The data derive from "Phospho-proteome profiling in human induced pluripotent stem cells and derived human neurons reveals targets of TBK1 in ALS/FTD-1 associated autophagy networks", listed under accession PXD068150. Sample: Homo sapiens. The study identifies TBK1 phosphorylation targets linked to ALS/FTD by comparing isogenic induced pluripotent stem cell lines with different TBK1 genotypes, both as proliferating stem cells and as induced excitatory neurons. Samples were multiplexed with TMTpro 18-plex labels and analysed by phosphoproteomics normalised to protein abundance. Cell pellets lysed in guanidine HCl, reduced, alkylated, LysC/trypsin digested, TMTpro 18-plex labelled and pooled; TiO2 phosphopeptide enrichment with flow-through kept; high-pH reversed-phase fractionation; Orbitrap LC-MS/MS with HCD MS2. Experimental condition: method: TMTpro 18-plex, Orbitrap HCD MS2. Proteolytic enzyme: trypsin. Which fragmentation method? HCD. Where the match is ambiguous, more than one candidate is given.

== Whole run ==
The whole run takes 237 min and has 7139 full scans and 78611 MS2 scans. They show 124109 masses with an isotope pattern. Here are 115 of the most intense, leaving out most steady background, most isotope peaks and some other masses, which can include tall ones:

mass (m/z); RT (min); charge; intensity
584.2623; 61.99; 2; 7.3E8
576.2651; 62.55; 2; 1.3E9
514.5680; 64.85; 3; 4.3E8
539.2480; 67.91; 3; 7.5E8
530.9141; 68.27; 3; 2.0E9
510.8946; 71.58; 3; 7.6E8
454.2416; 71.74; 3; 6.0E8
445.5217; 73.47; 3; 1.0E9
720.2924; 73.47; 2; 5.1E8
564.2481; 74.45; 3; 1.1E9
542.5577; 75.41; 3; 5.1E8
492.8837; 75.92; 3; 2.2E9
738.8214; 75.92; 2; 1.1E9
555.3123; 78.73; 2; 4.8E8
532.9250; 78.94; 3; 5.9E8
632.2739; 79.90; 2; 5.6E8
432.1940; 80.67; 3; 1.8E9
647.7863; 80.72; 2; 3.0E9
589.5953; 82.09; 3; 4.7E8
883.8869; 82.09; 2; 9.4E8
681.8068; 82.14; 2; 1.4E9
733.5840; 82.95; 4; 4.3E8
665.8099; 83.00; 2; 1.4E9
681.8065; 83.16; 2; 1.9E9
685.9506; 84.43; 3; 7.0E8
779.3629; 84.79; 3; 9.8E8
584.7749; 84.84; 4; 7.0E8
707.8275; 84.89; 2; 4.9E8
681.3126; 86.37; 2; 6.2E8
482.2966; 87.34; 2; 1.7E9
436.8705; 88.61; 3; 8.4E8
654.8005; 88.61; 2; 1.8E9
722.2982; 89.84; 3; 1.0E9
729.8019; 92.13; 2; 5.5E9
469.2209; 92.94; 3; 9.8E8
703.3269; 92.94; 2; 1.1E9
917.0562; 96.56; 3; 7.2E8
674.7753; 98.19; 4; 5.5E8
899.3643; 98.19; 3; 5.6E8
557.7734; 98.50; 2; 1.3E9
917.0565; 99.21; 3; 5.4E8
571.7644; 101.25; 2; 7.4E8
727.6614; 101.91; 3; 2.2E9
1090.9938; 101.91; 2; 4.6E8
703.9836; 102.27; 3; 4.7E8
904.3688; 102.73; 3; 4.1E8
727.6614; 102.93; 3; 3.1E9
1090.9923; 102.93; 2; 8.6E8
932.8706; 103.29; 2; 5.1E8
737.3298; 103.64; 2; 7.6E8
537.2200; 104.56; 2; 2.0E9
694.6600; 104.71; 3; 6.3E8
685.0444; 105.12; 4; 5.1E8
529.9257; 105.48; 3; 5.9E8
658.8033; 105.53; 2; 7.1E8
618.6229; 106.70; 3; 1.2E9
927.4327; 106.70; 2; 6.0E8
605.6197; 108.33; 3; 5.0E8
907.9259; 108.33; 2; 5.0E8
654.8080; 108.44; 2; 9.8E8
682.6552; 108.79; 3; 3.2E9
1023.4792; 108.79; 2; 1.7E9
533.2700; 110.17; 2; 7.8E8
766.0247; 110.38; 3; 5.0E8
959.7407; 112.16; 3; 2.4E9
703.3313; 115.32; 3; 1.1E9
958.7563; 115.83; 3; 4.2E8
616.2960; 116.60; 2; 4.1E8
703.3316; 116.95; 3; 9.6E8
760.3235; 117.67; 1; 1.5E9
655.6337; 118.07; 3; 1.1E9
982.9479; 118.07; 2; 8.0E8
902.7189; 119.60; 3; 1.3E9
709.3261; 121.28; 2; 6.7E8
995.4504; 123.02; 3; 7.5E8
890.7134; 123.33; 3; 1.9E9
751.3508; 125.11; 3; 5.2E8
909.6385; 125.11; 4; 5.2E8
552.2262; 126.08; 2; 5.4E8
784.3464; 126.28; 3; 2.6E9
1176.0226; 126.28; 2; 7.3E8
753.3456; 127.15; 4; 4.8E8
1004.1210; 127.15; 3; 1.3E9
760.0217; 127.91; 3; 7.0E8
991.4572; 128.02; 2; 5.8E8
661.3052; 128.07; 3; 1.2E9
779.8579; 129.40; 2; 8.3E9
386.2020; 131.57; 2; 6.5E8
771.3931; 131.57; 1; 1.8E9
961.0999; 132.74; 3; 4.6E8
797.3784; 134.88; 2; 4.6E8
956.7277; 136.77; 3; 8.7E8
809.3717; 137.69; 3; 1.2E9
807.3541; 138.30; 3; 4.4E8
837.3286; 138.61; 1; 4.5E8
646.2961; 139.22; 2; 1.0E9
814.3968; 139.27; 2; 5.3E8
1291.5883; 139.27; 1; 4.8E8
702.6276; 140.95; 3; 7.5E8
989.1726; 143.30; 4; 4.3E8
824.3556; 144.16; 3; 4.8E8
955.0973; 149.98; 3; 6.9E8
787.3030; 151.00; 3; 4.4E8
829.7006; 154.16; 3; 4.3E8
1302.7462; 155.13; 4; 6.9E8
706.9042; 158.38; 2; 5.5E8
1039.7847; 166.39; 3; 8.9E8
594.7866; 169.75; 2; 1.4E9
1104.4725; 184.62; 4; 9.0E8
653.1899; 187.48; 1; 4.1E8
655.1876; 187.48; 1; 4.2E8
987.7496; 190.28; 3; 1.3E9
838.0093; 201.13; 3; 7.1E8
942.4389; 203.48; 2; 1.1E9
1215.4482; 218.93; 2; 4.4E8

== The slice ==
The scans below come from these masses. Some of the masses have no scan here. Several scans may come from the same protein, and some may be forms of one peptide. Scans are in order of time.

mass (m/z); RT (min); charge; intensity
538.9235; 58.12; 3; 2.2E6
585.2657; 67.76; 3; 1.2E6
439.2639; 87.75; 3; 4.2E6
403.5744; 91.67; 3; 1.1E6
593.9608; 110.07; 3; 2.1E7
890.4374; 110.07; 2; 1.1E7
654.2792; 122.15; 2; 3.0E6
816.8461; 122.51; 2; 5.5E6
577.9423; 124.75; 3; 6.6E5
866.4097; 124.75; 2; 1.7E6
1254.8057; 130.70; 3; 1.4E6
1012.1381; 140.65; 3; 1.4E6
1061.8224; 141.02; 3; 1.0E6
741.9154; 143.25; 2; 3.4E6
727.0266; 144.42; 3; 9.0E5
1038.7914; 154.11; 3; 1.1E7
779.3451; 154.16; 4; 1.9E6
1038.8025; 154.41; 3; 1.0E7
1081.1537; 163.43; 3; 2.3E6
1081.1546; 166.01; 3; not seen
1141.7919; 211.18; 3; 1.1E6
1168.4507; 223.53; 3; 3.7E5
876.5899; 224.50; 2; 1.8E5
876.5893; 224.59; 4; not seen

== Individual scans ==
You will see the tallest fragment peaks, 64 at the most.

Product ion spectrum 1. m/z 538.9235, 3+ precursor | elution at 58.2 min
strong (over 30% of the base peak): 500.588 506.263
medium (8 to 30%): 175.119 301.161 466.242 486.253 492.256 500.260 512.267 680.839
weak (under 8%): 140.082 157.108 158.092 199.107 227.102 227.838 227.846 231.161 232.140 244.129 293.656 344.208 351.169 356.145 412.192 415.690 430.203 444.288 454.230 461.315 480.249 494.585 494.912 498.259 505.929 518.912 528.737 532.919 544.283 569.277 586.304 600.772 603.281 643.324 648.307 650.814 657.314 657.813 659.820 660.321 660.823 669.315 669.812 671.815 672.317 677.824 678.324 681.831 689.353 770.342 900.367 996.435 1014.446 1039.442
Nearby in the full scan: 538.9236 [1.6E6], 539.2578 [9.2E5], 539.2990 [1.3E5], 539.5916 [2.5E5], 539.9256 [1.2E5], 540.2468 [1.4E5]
Top hit: (+304.21)-RPEEDRES(+79.97)GR - 0.99
Source protein: Serine/threonine-protein kinase MARK2 (MARK2, Q7KZI7)
Fragment assignments:
157.108	y1-H2O+
158.092	y1-NH3+
175.119	y1+
231.161	b1++
232.140	y2+
293.656	y5-H3PO4++
301.161	y3-H3PO4+
344.208	b3++
351.169	y6-H3PO4++
356.145	int. PEE
415.690	y7-H3PO4++
430.203	y4-H3PO4+
461.315	b1+
466.242	b5++
506.263	precursor-H3PO4+++
528.737	y9-H3PO4++
532.919	precursor-H2O+++
586.304	y5-H3PO4+
643.324	b8-H3PO4++

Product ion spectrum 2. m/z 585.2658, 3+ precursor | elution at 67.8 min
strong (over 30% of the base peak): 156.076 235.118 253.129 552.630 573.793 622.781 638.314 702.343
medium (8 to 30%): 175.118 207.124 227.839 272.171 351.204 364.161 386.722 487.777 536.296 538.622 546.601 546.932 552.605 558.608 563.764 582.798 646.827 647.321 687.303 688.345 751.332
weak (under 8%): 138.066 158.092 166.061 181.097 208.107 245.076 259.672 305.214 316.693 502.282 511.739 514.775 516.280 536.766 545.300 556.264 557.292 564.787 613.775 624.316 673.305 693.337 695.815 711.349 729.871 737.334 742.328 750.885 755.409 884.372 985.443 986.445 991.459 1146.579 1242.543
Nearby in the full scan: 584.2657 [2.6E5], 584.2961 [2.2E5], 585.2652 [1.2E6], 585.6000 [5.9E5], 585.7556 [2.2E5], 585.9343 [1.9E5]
Top hit: (+304.21)-GRNS(+79.97)ATSADEQPH - 0.99
Source protein: Serine/threonine-protein kinase MARK2 (MARK2, Q7KZI7)
Fragment assignments:
138.066	y1-H2O+
156.076	y1+
235.118	y2-H2O+
245.076	int. DE
253.129	y2+
259.672	b2++
305.214	intact tag
316.693	b3++
351.204	b4-H3PO4++
364.161	y3-NH3+
386.722	b5-H3PO4++
516.280	b8-H3PO4++
552.605	precursor-H3PO4+++
556.264	b8-H2O++
573.793	b9-H3PO4++
613.775	b9-H2O++
622.781	b9++
638.314	b10-H3PO4++
687.303	b10++
702.343	b11-H3PO4++
742.328	b11-H2O++
751.332	b11++
884.372	y8+
1146.579	b9-H3PO4+

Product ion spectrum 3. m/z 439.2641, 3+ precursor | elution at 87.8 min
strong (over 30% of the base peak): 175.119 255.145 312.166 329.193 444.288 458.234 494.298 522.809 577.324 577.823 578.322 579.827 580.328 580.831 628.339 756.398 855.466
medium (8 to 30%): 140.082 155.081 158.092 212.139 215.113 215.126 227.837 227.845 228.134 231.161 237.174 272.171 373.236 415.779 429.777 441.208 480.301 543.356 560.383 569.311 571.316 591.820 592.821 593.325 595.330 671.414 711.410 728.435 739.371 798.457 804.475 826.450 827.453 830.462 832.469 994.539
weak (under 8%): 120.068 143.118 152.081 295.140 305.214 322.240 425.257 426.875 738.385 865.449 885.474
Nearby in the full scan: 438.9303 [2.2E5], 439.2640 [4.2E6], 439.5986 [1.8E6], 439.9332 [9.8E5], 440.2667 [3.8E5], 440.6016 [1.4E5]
Top hit: (+304.21)-RVQGLEGPR - 0.99
Source protein: Nestin (NES, P48681)
Fragment assignments:
155.081	int. GP
158.092	y1-NH3+
175.119	y1+
228.134	int. VQ
231.161	b1++
255.145	y2-NH3+
272.171	y2+
305.214	intact tag
312.166	y3-NH3+
329.193	y3+
373.236	b4++
429.777	b5++
441.208	y4-NH3+
458.234	y4+
494.298	b6++
522.809	b7++
543.356	b2-NH3+
560.383	b2+
571.316	y5+
628.339	y6+
671.414	b3-NH3+
728.435	b4-NH3+
738.385	y7-H2O+
739.371	y7-NH3+
756.398	y7+
855.466	y8+

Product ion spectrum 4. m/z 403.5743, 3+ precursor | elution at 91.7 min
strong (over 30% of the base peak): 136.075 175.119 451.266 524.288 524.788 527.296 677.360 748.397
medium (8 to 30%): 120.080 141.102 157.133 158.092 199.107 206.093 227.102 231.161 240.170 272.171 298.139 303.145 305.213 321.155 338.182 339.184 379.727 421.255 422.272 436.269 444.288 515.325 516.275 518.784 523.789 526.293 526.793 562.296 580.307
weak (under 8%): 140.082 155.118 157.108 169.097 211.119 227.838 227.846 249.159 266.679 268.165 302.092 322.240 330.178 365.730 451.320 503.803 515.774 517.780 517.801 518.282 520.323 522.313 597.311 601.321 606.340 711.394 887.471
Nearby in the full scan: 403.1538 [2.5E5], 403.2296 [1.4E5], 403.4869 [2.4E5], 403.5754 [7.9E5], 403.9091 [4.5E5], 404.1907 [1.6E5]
Top hit: (+304.21)-RAPELYR - 0.99
Source protein: Guanine nucleotide-exchange factor SEC12 (PREB, Q9HCU5)
Fragment assignments:
136.075	imm Y
141.102	int. AP-CO
157.108	y1-H2O+
158.092	y1-NH3+
169.097	int. AP
175.119	y1+
199.107	int. PE-CO
227.102	int. PE
231.161	b1++
266.679	b2++
298.139	int. APE
305.213	intact tag
321.155	y2-NH3+
330.178	y5-H2O++
338.182	y2+
339.184	y5++
379.727	b4++
436.269	b5++
451.266	y3+
515.325	b2-NH3+
517.801	b6++
562.296	y4-H2O+
580.307	y4+
677.360	y5+
748.397	y6+

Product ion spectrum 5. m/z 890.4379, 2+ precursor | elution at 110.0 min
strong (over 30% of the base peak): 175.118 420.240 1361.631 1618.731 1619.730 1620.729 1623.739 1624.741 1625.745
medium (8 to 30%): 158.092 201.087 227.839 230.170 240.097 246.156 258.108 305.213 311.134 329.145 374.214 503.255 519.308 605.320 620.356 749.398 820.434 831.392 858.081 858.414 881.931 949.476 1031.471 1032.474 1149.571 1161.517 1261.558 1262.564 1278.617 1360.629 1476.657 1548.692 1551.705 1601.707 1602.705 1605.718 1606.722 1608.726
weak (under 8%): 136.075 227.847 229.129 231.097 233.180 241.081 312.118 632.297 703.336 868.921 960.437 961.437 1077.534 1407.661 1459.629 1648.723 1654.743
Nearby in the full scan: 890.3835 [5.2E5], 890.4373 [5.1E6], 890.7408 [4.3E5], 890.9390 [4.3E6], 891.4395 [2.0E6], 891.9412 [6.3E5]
Top hit: (+304.21)-DVTEAEQAEEQAR - 0.99
Source protein: Transducin beta-like protein 3 (TBL3, Q12788)
Fragment assignments:
158.092	y1-NH3+
175.118	y1+
229.129	y2-NH3+
246.156	y2+
305.213	intact tag
311.134	int. AEQ-H2O
329.145	int. AEQ
374.214	y3+
420.240	b1+
503.255	y4+
519.308	b2+
620.356	b3+
632.297	y5+
703.336	y6+
749.398	b4+
820.434	b5+
831.392	y7+
949.476	b6+
960.437	y8+
1031.471	y9+
1077.534	b7+
1261.558	y11+
1360.629	y12+

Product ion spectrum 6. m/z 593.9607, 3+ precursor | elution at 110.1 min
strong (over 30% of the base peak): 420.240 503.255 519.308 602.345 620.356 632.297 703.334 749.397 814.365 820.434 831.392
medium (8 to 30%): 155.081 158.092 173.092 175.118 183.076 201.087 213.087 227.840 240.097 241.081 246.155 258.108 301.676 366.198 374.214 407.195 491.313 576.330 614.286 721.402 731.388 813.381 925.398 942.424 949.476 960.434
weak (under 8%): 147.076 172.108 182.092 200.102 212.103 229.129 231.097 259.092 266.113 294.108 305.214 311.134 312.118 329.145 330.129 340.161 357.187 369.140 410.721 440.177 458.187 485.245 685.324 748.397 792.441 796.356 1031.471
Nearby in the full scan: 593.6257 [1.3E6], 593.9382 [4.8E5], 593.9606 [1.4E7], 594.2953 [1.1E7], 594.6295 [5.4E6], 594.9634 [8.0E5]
Same neutral mass as scan 5, at another charge and at about the same time. The peaks in common include scan 5's y2+, y3+, y4+, y5+, y6+, y7+, y8+ and y9+.
Top hit: (+304.21)-DVTEAEQAEEQAR - 0.99
Source protein: Transducin beta-like protein 3 (TBL3, Q12788)
Fragment assignments:
158.092	y1-NH3+
172.108	int. QA-CO
173.092	int. EA-CO
175.118	y1+
183.076	int. EA-H2O
200.102	int. QA
201.087	int. EA
213.087	int. TE-H2O
229.129	y2-NH3+
231.097	int. TE
240.097	int. EQ-H2O
241.081	int. EE-H2O
246.155	y2+
258.108	int. EQ
259.092	int. EE
305.214	intact tag
311.134	int. AEQ-H2O
312.118	int. EAE-H2O
329.145	int. AEQ
330.129	int. EAE
357.187	y3-NH3+
374.214	y3+
407.195	y7-H2O++
420.240	b1+
458.187	int. EAEQ
485.245	y4-H2O+
491.313	a2+
503.255	y4+
519.308	b2+
602.345	b3-H2O+
614.286	y5-H2O+
620.356	b3+
632.297	y5+
685.324	y6-H2O+
703.334	y6+
721.402	a4+
731.388	b4-H2O+
749.397	b4+
792.441	a5+
813.381	y7-H2O+
814.365	y7-NH3+
820.434	b5+
831.392	y7+
942.424	y8-H2O+
949.476	b6+
960.434	y8+
1031.471	y9+

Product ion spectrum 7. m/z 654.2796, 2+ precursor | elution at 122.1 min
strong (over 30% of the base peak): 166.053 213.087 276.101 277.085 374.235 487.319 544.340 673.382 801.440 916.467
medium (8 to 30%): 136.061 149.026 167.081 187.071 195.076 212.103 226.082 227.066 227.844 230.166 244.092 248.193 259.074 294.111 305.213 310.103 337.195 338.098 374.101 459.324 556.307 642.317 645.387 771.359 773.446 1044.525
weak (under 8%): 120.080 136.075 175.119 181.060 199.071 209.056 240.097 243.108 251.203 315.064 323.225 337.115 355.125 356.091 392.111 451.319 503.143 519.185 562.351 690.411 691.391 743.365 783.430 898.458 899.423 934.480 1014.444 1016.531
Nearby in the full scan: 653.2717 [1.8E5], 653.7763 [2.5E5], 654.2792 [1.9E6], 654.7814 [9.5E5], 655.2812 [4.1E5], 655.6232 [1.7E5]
Top hit: (+304.21)-S(+79.97)LGEQDQM(+15.99) - 0.99
Source protein: Nestin (NES, P48681)
Fragment assignments:
166.053	y1+
187.071	int. GE
244.092	int. QD
276.101	y2-H2O+
277.085	y2-NH3+
294.111	y2+
305.213	intact tag
392.111	y3-NH3+
487.319	b2-H3PO4+
519.185	y4-H2O+
544.340	b3-H3PO4+
642.317	b3+
673.382	b4-H3PO4+
743.365	a4+
771.359	b4+
801.440	b5-H3PO4+
899.423	b5+
916.467	b6-H3PO4+
1014.444	b6+
1044.525	b7-H3PO4+

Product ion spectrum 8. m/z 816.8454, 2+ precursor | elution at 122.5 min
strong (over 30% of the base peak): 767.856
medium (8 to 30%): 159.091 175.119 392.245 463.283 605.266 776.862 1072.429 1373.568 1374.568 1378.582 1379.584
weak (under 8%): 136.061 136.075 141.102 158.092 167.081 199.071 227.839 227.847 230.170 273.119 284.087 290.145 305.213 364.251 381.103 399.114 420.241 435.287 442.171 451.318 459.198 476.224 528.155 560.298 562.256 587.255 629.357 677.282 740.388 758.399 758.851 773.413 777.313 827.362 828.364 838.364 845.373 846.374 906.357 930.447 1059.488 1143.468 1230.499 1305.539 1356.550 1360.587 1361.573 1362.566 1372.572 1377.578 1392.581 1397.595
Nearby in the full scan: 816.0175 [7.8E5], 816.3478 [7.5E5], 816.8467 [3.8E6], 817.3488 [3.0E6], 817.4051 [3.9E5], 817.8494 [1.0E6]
Top hit: (+304.21)-SAPS(+79.97)EGDEWDR - 0.99
Source protein: Cerebral cavernous malformations 2 protein (CCM2, Q9BSQ5)
Fragment assignments:
158.092	y1-NH3+
159.091	imm W
175.119	y1+
273.119	y2-NH3+
290.145	y2+
305.213	intact tag
364.251	a1+
392.245	b1+
435.287	a2+
459.198	y3-NH3+
463.283	b2+
476.224	y3+
587.255	y4-H2O+
605.266	y4+
629.357	b4-H3PO4+
758.399	b5-H3PO4+
767.856	precursor-H3PO4++
777.313	y6+
838.364	b5-H2O+
906.357	y7+
930.447	b7-H3PO4+
1059.488	b8-H3PO4+
1072.429	y9-H3PO4+
1143.468	y10-H3PO4+
1360.587	b10-H3PO4+

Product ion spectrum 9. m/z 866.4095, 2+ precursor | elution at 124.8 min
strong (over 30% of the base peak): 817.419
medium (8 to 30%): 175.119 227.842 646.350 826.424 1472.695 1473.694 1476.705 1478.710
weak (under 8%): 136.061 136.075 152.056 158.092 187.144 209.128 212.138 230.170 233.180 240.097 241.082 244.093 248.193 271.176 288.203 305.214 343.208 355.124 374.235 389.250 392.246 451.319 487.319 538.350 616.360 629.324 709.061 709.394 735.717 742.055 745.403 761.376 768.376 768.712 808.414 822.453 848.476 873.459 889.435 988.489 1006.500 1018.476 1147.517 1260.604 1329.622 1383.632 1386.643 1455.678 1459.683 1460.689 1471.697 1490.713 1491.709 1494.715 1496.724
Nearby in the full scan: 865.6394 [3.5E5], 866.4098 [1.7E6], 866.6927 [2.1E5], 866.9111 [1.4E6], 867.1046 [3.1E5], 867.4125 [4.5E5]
Top hit: (+304.21)-S(+79.97)LEEQDQETLR - 0.99
Source protein: Nestin (NES, P48681)
Fragment assignments:
158.092	y1-NH3+
175.119	y1+
244.093	int. QD
271.176	y2-NH3+
288.203	y2+
305.214	intact tag
389.250	y3+
487.319	b2-H3PO4+
616.360	b3-H3PO4+
629.324	y5-NH3+
646.350	y5+
745.403	b4-H3PO4+
761.376	y6+
817.419	precursor-H3PO4++
873.459	b5-H3PO4+
889.435	y7+
988.489	b6-H3PO4+
1018.476	y8+
1147.517	y9+
1260.604	y10+

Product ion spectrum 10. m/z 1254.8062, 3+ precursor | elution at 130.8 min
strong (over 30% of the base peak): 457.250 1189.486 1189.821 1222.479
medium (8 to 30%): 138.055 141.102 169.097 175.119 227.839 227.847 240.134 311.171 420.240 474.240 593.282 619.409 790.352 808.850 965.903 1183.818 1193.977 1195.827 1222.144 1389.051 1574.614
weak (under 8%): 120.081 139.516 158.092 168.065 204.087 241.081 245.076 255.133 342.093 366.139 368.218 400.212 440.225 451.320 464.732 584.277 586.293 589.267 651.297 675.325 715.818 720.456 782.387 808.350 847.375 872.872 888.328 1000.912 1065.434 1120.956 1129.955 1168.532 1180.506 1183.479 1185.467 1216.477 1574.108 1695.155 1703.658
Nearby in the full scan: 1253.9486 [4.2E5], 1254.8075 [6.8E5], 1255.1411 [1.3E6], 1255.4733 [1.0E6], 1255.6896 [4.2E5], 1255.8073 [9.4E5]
Top hit: (+304.21)-DGES(+79.97)DGFADEEES(+79.97)GEEGEEDQEEGREPGAGR - 0.90
Source protein: Nestin (NES, P48681)
Fragment assignments:
120.081	imm F
158.092	y1-NH3+
175.119	y1+
400.212	y8++
420.240	b1+
440.225	y5-NH3+
457.250	y5+
464.732	y9++
584.277	y11-H2O++
586.293	y6+
593.282	y11++
675.325	b4-H3PO4+
782.387	y8-NH3+
790.352	b5-H3PO4+
808.350	y15++
808.850	y15++ 13C
847.375	b6-H3PO4+
872.872	y16++
888.328	b5+
965.903	y18++
1168.532	y11-NH3+
1180.506	b9-H3PO4+
1193.977	y22-H3PO4++
1222.144	precursor-H3PO4+++
1222.479	precursor-H3PO4+++ 13C
1389.051	y26-H3PO4++

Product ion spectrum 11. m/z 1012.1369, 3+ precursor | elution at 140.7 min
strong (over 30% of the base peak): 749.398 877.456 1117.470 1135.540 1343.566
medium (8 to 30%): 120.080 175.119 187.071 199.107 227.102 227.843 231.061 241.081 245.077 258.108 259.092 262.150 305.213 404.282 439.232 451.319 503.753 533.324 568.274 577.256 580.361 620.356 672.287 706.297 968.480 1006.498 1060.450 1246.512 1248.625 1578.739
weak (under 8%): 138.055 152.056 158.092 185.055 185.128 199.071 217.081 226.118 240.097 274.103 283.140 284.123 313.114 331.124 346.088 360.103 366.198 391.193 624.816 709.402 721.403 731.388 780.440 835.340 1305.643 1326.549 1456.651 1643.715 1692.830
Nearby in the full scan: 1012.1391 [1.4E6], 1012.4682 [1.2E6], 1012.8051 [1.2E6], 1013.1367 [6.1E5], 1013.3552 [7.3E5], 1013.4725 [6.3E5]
Top hit: (+304.21)-VESEQEELGSGEIPEGPQEEGEESR - 0.99
Source protein: Nestin (NES, P48681)
Fragment assignments:
158.092	y1-NH3+
175.119	y1+
187.071	int. GE
199.071	int. ES-H2O
199.107	int. PE-CO
217.081	int. ES
226.118	int. PQ
227.102	int. PE
240.097	int. EQ-H2O
241.081	int. EE-H2O
258.108	int. EQ
259.092	int. EE
262.150	y2+
274.103	int. SGE
283.140	int. GPQ
284.123	int. PEG
305.213	intact tag
331.124	int. GSGE
391.193	y3+
404.282	b1+
533.324	b2+
577.256	y5+
620.356	b3+
672.287	y12++
706.297	y6+
721.403	a4+
731.388	b4-H2O+
749.398	b4+
835.340	y7+
877.456	b5+
1006.498	b6+
1060.450	y9+
1117.470	y10+
1135.540	b7+
1246.512	y11+
1248.625	b8+
1305.643	b9+
1326.549	y12-NH3+
1343.566	y12+
1456.651	y13+
1578.739	b12+

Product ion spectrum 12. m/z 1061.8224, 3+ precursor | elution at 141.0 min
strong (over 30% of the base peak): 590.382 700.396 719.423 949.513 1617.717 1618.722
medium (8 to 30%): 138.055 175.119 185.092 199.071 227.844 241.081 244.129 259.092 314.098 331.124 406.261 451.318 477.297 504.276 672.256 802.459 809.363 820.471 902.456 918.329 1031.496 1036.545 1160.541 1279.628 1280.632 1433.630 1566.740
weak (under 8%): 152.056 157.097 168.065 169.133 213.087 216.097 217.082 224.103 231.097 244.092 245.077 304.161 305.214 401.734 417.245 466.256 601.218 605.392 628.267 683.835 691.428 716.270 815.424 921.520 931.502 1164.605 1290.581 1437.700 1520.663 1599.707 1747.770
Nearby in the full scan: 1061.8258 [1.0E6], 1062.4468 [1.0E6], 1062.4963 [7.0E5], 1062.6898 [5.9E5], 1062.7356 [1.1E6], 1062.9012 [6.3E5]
Top hit: (+304.21)-TALETESQDSAEPSGSEEESDPVSLER - 0.99
Source protein: Nestin (NES, P48681)
Fragment assignments:
157.097	int. PS-CO
175.119	y1+
185.092	int. PS
199.071	int. ES-H2O
213.087	int. DP
216.097	int. SQ
217.082	int. ES
231.097	int. ET
241.081	int. EE-H2O
244.092	int. QD
244.129	y4-NH3++
259.092	int. EE
304.161	y2+
305.214	intact tag
331.124	int. SQD
406.261	b1+
417.245	y3+
477.297	b2+
504.276	y4+
590.382	b3+
691.428	a4+
700.396	y6+
719.423	b4+
802.459	b5-H2O+
809.363	y15++
815.424	y7+
820.471	b5+
902.456	y8+
921.520	a6+
931.502	b6-H2O+
949.513	b6+
1031.496	y9+
1036.545	b7+
1160.541	y10+
1164.605	b8+
1279.628	b9+
1280.632	b9+ 13C
1433.630	y13+
1437.700	b11+
1520.663	y14+
1566.740	b12+
1599.707	y15-H2O+
1617.717	y15+
1618.722	y15+ 13C

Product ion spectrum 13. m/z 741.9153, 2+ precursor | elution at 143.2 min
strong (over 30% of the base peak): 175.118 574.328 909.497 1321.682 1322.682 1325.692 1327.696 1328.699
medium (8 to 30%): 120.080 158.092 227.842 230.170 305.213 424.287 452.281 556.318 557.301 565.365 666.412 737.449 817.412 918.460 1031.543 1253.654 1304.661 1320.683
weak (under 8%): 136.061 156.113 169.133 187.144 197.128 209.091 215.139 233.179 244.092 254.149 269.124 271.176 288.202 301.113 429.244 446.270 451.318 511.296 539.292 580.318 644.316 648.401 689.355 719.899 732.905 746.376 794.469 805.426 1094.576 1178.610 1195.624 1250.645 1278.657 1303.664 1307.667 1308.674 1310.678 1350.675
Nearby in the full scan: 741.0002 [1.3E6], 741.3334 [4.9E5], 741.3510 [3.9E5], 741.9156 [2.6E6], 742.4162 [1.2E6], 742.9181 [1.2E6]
Top hit: (+304.21)-FLTAGDQGTLR - 0.99
Source protein: Transducin beta-like protein 3 (TBL3, Q12788)
Fragment assignments:
120.080	imm F
158.092	y1-NH3+
175.118	y1+
187.144	int. LT-CO
197.128	int. LT-H2O
215.139	int. LT
244.092	int. DQ
271.176	y2-NH3+
288.202	y2+
301.113	int. GDQ
305.213	intact tag
424.287	a1+
429.244	y4-NH3+
446.270	y4+
452.281	b1+
556.318	y5-H2O+
557.301	y5-NH3+
565.365	b2+
574.328	y5+
648.401	b3-H2O+
666.412	b3+
689.355	y6+
732.905	precursor-H2O++
737.449	b4+
746.376	y7+
794.469	b5+
817.412	y8+
909.497	b6+
918.460	y9+
1031.543	y10+
1094.576	b8+
1195.624	b9+

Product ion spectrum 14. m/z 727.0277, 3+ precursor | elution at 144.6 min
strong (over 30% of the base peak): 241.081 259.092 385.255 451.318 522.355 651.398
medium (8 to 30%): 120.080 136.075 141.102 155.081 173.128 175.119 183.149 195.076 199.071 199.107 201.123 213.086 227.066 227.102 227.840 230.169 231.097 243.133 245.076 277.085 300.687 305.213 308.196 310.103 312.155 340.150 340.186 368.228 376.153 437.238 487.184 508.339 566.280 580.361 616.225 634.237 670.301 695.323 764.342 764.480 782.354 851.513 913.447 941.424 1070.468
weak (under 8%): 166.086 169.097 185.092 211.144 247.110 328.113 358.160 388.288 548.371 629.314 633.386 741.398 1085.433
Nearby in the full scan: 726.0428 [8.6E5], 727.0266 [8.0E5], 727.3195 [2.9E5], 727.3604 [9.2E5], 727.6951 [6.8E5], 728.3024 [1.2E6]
Top hit: EEVM(+15.99)EPPLEEESLEAK(+304.21) - 0.99
Source protein: Nestin (NES, P48681)
Fragment assignments:
173.128	int. SL-CO
183.149	int. PL-CO
199.107	int. EP-CO
201.123	int. SL
211.144	int. PL
227.102	int. EP
231.097	a2+
241.081	b2-H2O+
243.133	int. LE
247.110	int. VM(+15.99)
259.092	b2+
277.085	int. M(+15.99)E
305.213	intact tag
308.196	int. PPL
340.150	b3-H2O+
340.186	int. PLE
358.160	b3+
376.153	int. EVM(+15.99)
437.238	int. EPPL
451.318	y1+
487.184	b4-H2O+
522.355	y2+
566.280	int. PPLEE
616.225	b5-H2O+
633.386	y3-H2O+
634.237	b5+
651.398	y3+
695.323	int. PPLEEE
764.342	b7-CH4SO+
764.480	y4+
851.513	y5+
941.424	b8+
1070.468	b9+

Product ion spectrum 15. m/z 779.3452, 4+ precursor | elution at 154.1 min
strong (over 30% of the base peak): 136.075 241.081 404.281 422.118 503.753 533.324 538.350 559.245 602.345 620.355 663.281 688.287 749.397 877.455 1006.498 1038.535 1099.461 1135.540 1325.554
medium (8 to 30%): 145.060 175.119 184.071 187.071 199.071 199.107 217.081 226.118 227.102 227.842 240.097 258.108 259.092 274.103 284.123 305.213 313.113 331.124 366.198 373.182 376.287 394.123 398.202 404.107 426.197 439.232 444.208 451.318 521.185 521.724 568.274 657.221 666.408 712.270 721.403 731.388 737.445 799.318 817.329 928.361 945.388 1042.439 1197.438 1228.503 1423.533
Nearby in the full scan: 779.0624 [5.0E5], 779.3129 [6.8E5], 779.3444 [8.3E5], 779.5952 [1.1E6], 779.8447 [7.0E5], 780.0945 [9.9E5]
Against scan 11, this peptide measures about 79.96 Da heavier. Shared peaks include that scan's b1+, b2+, b3+, b4+, b5+, b6+, b7+ and y1+. Moved by the same mass, divided by the ion's charge: scan 11's y5+ to 657.221, y10+ to 1197.438, y12+ to 1423.533, y12++ to 712.270.
Top hit: (+304.21)-VESEQEELGSGEIPEGPQEEGEES(+79.97)R - 0.99
Source protein: Nestin (NES, P48681)
Fragment assignments:
145.060	int. GS
175.119	y1+
187.071	int. GE
199.071	int. ES-H2O
199.107	int. PE-CO
217.081	int. ES
226.118	int. PQ
227.102	int. PE
240.097	int. EQ-H2O
241.081	int. EE-H2O
258.108	int. EQ
259.092	int. EE
274.103	int. SGE
284.123	int. PEG
305.213	intact tag
331.124	int. GSGE
373.182	y3-H3PO4+
376.287	a1+
404.281	b1+
521.724	y9-H3PO4++
533.324	b2+
559.245	y5-H3PO4+
602.345	b3-H2O+
620.355	b3+
657.221	y5+
663.281	y12-H3PO4++
688.287	y6-H3PO4+
712.270	y12++
721.403	a4+
731.388	b4-H2O+
749.397	b4+
817.329	y7-H3PO4+
877.455	b5+
945.388	y8-H3PO4+
1006.498	b6+
1042.439	y9-H3PO4+
1099.461	y10-H3PO4+
1135.540	b7+
1197.438	y10+
1228.503	y11-H3PO4+
1325.554	y12-H3PO4+
1423.533	y12+

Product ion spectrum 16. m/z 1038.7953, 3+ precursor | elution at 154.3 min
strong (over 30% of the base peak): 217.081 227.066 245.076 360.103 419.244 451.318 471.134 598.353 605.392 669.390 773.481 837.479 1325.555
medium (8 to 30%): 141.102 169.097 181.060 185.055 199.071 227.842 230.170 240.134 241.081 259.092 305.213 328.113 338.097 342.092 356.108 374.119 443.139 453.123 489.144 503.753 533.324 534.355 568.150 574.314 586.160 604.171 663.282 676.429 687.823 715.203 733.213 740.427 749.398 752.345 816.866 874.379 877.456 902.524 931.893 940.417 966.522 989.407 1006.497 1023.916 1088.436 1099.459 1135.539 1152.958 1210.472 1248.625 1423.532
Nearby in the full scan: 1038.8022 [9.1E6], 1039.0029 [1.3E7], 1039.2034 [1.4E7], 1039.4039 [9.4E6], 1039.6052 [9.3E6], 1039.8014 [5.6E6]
Same neutral mass as scan 15, at another charge and at about the same time. The peaks in common include that scan's b2+, b4+, b5+, b6+, b7+ and y12+.
Top hit: (+304.21)-VESEQEELGSGEIPEGPQEEGEES(+79.97)R - 0.90
Source protein: Nestin (NES, P48681)
Fragment assignments:
305.213	intact tag
533.324	b2+
663.282	y12-H3PO4++
749.398	b4+
877.456	b5+
1006.497	b6+
1099.459	y10-H3PO4+
1135.539	b7+
1248.625	b8+
1325.555	y12-H3PO4+
1423.532	y12+

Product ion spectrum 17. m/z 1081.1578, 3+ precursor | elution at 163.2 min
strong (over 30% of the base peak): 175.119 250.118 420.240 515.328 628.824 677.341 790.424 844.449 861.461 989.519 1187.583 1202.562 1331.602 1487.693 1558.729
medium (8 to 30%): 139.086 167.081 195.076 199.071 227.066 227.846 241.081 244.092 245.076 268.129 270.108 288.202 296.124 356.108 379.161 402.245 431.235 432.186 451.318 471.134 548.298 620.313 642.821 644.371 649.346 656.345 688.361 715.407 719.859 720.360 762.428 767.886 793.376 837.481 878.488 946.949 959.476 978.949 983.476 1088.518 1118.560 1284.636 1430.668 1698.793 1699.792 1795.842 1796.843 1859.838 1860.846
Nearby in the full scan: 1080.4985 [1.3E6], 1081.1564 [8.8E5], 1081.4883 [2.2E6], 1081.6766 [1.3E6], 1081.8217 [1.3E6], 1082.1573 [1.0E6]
Top hit: (+304.21)-DQELAQES(+79.97)PPGM(+15.99)AGVENEDEAELNLR - 0.99
Source protein: Nestin (NES, P48681)
Fragment assignments:
175.119	y1+
227.066	int. ED-H2O
244.092	int. EN
245.076	int. ED
288.202	y2+
402.245	y3+
420.240	b1+
515.328	y4+
548.298	b2+
644.371	y5+
649.346	a3+
677.341	b3+
715.407	y6+
762.428	a4+
790.424	b4+
844.449	y7+
861.461	b5+
946.949	y18-CH4SO++
959.476	y8+
978.949	y18++
989.519	b6+
1088.518	y9+
1118.560	b7+
1187.583	b8-H3PO4+
1202.562	y10+
1284.636	b9-H3PO4+
1331.602	y11+
1430.668	y12+
1487.693	y13+
1558.729	y14+
1698.793	y16-CH4SO+
1699.792	y16-CH4SO+ 13C
1795.842	y17-CH4SO+
1796.843	y17-CH4SO+ 13C
1859.838	y17+
1860.846	y17+ 13C

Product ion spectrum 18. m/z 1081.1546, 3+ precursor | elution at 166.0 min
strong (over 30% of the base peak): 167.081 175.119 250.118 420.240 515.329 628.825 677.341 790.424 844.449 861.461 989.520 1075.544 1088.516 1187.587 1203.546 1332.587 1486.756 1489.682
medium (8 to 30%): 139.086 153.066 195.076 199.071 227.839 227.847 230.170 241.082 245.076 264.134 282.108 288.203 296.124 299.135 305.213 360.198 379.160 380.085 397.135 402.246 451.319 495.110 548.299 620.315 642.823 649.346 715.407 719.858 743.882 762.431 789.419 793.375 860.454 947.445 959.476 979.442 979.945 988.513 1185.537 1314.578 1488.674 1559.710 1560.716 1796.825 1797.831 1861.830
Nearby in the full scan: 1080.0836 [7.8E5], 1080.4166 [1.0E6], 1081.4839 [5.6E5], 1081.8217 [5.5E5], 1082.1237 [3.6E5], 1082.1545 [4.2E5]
Same precursor as scan 17, but 3 min later. Shared peaks include that scan's y1+, y2+, y3+, y4+, y6+, y7+, y8+ and y9+.
Top hit: (+304.21)-DQELAQES(+79.97)PPGM(+15.99)AGVENEDEAELNLR - 0.99
Source protein: Nestin (NES, P48681)
Fragment assignments:
175.119	y1+
245.076	int. ED
288.203	y2+
305.213	intact tag
402.246	y3+
420.240	b1+
515.329	y4+
548.299	b2+
649.346	a3+
677.341	b3+
715.407	y6+
762.431	a4+
790.424	b4+
844.449	y7+
861.461	b5+
959.476	y8+
989.520	b6+
1088.516	y9+
1185.537	y10-NH3+
1187.587	b8-H3PO4+
1314.578	y11-NH3+

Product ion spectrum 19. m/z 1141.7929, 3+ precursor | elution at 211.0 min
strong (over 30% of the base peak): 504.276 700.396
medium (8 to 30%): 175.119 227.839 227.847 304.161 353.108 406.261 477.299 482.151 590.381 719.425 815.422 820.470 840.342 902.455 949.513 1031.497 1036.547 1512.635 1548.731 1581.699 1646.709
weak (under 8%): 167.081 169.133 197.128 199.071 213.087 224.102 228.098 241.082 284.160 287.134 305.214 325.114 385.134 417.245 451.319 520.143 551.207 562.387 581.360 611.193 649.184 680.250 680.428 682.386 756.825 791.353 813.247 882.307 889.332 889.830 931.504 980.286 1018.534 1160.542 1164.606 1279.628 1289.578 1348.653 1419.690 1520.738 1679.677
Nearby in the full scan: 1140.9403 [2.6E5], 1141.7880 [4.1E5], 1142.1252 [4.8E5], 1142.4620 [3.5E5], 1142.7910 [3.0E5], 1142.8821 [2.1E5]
Compared with scan 12, this peptide measures about 239.91 Da heavier. Recurring here: that scan's y2+, y3+, y4+, y6+, y7+, y8+, y9+ and y10+.
Top hit: (+304.21)-TALETESQDS(+79.97)AEPS(+79.97)GS(+79.97)EEESDPVSLER - 0.98
Source protein: Nestin (NES, P48681)
Fragment assignments:
169.133	int. PV-CO
175.119	y1+
197.128	int. PV
213.087	int. DP
284.160	int. PVS
287.134	y2-NH3+
304.161	y2+
305.214	intact tag
406.261	b1+
417.245	y3+
477.299	b2+
504.276	y4+
562.387	a3+
590.381	b3+
682.386	y6-H2O+
700.396	y6+
719.425	b4+
815.422	y7+
820.470	b5+
840.342	y15-H3PO4++
889.332	y15++
889.830	y15++ 13C
902.455	y8+
931.504	b6-H2O+
949.513	b6+
1018.534	b7-H2O+
1031.497	y9+
1036.547	b7+
1160.542	y10+
1164.606	b8+
1279.628	b9+
1289.578	y11+
1348.653	b10-H3PO4+
1419.690	b11-H3PO4+
1548.731	b12-H3PO4+
1646.709	b12+
1679.677	y15-H3PO4+

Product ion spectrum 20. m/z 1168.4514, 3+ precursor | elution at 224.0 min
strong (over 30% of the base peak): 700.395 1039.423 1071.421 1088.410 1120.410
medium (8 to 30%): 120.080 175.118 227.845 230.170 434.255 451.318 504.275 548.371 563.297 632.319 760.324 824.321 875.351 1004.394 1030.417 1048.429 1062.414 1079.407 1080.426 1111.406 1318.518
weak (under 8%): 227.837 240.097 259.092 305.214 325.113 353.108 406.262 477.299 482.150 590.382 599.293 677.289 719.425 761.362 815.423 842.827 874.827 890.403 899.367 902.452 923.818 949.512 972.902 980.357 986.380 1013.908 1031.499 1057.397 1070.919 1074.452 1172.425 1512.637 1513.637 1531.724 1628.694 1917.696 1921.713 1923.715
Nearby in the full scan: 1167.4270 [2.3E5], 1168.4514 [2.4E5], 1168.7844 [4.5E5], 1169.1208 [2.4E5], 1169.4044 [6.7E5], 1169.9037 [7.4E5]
Compared with scan 19, this peptide measures about 79.98 Da heavier. The peaks in common include that scan's b4+, b6+, y1+, y4+, y6+, y7+, y8+ and y9+.
Top hit: (+304.21)-TALETES(+79.97)QDS(+79.97)AEPS(+79.97)GS(+79.97)EEESDPVSLER - 0.70; (+304.21)-TALET(+79.97)ESQDS(+79.97)AEPS(+79.97)GS(+79.97)EEESDPVSLER - 0.05; (+304.21)-TALET(+79.97)ES(+79.97)QDSAEPS(+79.97)GS(+79.97)EEESDPVSLER - 0.05; none of these - 0.20
Source protein: Nestin (NES, P48681)
Fragment assignments for the first candidate:
175.118	y1+
305.214	intact tag
406.262	b1+
477.299	b2+
504.275	y4+
590.382	b3+
700.395	y6+
719.425	b4+
815.423	y7+
902.452	y8+
949.512	b6+
980.357	y17-H2O++
1031.499	y9+
1628.694	b12-H3PO4+

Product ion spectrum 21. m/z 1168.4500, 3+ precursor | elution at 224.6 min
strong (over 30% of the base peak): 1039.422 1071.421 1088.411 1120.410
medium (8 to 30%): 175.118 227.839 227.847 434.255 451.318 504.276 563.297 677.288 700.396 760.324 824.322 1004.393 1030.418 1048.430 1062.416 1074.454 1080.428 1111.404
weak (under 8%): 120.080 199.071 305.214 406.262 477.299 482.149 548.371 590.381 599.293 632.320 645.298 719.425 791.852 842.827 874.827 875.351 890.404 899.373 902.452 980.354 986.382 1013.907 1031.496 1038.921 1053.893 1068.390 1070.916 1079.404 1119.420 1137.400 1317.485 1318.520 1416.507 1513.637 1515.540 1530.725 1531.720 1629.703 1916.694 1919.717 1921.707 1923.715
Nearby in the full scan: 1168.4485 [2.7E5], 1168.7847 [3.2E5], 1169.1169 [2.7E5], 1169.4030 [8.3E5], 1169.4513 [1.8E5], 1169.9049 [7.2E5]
Top hit: (+304.21)-TALET(+79.97)ESQDS(+79.97)AEPS(+79.97)GS(+79.97)EEESDPVSLER - 0.25; (+304.21)-TALET(+79.97)ES(+79.97)QDS(+79.97)AEPSGS(+79.97)EEESDPVSLER - 0.20; (+304.21)-TALET(+79.97)ES(+79.97)QDSAEPS(+79.97)GS(+79.97)EEESDPVSLER - 0.15; (+304.21)-TALET(+79.97)ES(+79.97)QDS(+79.97)AEPS(+79.97)GSEEESDPVSLER - 0.15; none of these - 0.25
Source protein: Nestin (NES, P48681), if the peptide is right
Fragment assignments for the first candidate:
175.118	y1+
305.214	intact tag
406.262	b1+
477.299	b2+
504.276	y4+
590.381	b3+
645.298	y11++
700.396	y6+
719.425	b4+
902.452	y8+
980.354	y17-H2O++
1031.496	y9+

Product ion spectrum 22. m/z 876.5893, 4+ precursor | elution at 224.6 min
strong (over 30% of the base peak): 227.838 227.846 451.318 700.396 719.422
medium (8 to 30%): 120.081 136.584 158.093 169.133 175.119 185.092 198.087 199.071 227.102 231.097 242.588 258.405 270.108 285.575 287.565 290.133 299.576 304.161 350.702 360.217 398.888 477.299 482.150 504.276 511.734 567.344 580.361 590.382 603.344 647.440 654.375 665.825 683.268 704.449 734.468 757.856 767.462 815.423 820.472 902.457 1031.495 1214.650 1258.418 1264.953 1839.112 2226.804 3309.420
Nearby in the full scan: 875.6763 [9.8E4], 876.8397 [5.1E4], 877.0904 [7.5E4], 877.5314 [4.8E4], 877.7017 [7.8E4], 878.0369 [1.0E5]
Against scan 19, this peptide measures about 79.97 Da heavier. Recurring here: scan 19's b5+, y1+, y2+, y4+, y6+, y7+, y8+ and y9+.
Top hit: (+304.21)-TALETES(+79.97)QDS(+79.97)AEPS(+79.97)GS(+79.97)EEESDPVSLER - 0.75; none of these - 0.25
Source protein: Nestin (NES, P48681), if the peptide is right
Fragment assignments:
158.093	y1-NH3+
175.119	y1+
304.161	y2+
350.702	y6++
477.299	b2+
504.276	y4+
590.382	b3+
603.344	y5+
700.396	y6+
719.422	b4+
815.423	y7+
820.472	b5+
902.457	y8+
1031.495	y9+

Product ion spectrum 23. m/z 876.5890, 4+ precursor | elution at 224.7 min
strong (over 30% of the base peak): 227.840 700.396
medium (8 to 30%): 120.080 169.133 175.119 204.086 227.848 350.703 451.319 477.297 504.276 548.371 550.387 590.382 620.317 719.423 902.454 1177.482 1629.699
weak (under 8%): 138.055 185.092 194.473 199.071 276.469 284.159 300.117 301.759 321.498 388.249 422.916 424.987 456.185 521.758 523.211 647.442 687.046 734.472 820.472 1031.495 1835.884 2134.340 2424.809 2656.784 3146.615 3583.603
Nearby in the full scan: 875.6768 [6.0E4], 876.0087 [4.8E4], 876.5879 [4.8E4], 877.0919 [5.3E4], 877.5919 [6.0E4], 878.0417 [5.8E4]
Against scan 19, the neutral mass is about 79.97 Da heavier. Recurring here: scan 19's b3+, b4+, b5+, y1+, y4+, y6+, y8+ and y9+.
Top hit: (+304.21)-TALETES(+79.97)QDS(+79.97)AEPS(+79.97)GS(+79.97)EEESDPVSLER - 0.70; none of these - 0.30
Source protein: Nestin (NES, P48681), if the peptide is right
Fragment assignments:
175.119	y1+
284.159	int. PVS
300.117	int. SDP
350.703	y6++
477.297	b2+
504.276	y4+
590.382	b3+
700.396	y6+
719.423	b4+
820.472	b5+
902.454	y8+
1031.495	y9+

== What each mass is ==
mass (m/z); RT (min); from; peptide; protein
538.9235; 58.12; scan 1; (+304.21)-RPEEDRES(+79.97)GR; MARK2
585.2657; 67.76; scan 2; (+304.21)-GRNS(+79.97)ATSADEQPH; MARK2
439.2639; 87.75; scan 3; (+304.21)-RVQGLEGPR; NES
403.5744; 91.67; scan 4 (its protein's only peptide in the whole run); (+304.21)-RAPELYR; PREB (rests on one peptide)
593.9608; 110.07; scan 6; (+304.21)-DVTEAEQAEEQAR; TBL3
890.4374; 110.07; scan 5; (+304.21)-DVTEAEQAEEQAR; TBL3
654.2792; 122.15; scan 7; (+304.21)-S(+79.97)LGEQDQM(+15.99); NES
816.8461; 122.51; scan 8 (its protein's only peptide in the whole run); (+304.21)-SAPS(+79.97)EGDEWDR; CCM2 (rests on one peptide)
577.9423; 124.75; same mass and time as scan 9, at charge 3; (+304.21)-S(+79.97)LEEQDQETLR; NES
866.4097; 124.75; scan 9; (+304.21)-S(+79.97)LEEQDQETLR; NES
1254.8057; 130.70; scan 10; (+304.21)-DGES(+79.97)DGFADEEES(+79.97)GEEGEEDQEEGREPGAGR; NES
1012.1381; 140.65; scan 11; (+304.21)-VESEQEELGSGEIPEGPQEEGEESR; NES
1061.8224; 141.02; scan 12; (+304.21)-TALETESQDSAEPSGSEEESDPVSLER; NES
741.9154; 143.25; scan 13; (+304.21)-FLTAGDQGTLR; TBL3
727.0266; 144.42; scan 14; EEVM(+15.99)EPPLEEESLEAK(+304.21); NES
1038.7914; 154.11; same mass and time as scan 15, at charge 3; (+304.21)-VESEQEELGSGEIPEGPQEEGEES(+79.97)R; NES
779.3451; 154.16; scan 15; (+304.21)-VESEQEELGSGEIPEGPQEEGEES(+79.97)R; NES
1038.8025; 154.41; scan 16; (+304.21)-VESEQEELGSGEIPEGPQEEGEES(+79.97)R; NES
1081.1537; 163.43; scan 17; (+304.21)-DQELAQES(+79.97)PPGM(+15.99)AGVENEDEAELNLR; NES
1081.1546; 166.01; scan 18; (+304.21)-DQELAQES(+79.97)PPGM(+15.99)AGVENEDEAELNLR; NES
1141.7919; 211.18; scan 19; (+304.21)-TALETESQDS(+79.97)AEPS(+79.97)GS(+79.97)EEESDPVSLER; NES
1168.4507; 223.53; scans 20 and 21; (+304.21)-TALETES(+79.97)QDS(+79.97)AEPS(+79.97)GS(+79.97)EEESDPVSLER (site uncertain); NES
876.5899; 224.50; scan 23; (+304.21)-TALETES(+79.97)QDS(+79.97)AEPS(+79.97)GS(+79.97)EEESDPVSLER (uncertain); NES, if the peptide is right
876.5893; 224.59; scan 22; (+304.21)-TALETES(+79.97)QDS(+79.97)AEPS(+79.97)GS(+79.97)EEESDPVSLER (uncertain); NES, if the peptide is right

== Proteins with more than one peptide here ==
- Scans 1 and 2: 2 peptides of Serine/threonine-protein kinase MARK2 (MARK2, Q7KZI7). These scans cover residues 37-49 and 436-445 of its 788 residues.
- Scans 3, 7, 9, 10, 11, 12, 14, 15, 16, 17, 18, 19 and 20: 8 peptides of Nestin (NES, P48681). These scans cover residues 746-756, 768-775, 958-983, 1117-1141, 1259-1283, 1406-1436 and 1483-1509 of its 1621 residues. Scans 21, 22 and 23 may belong here too.
- Scans 5, 6 and 13: 2 peptides of Transducin beta-like protein 3 (TBL3, Q12788). These scans cover residues 262-272 and 634-646 of its 808 residues.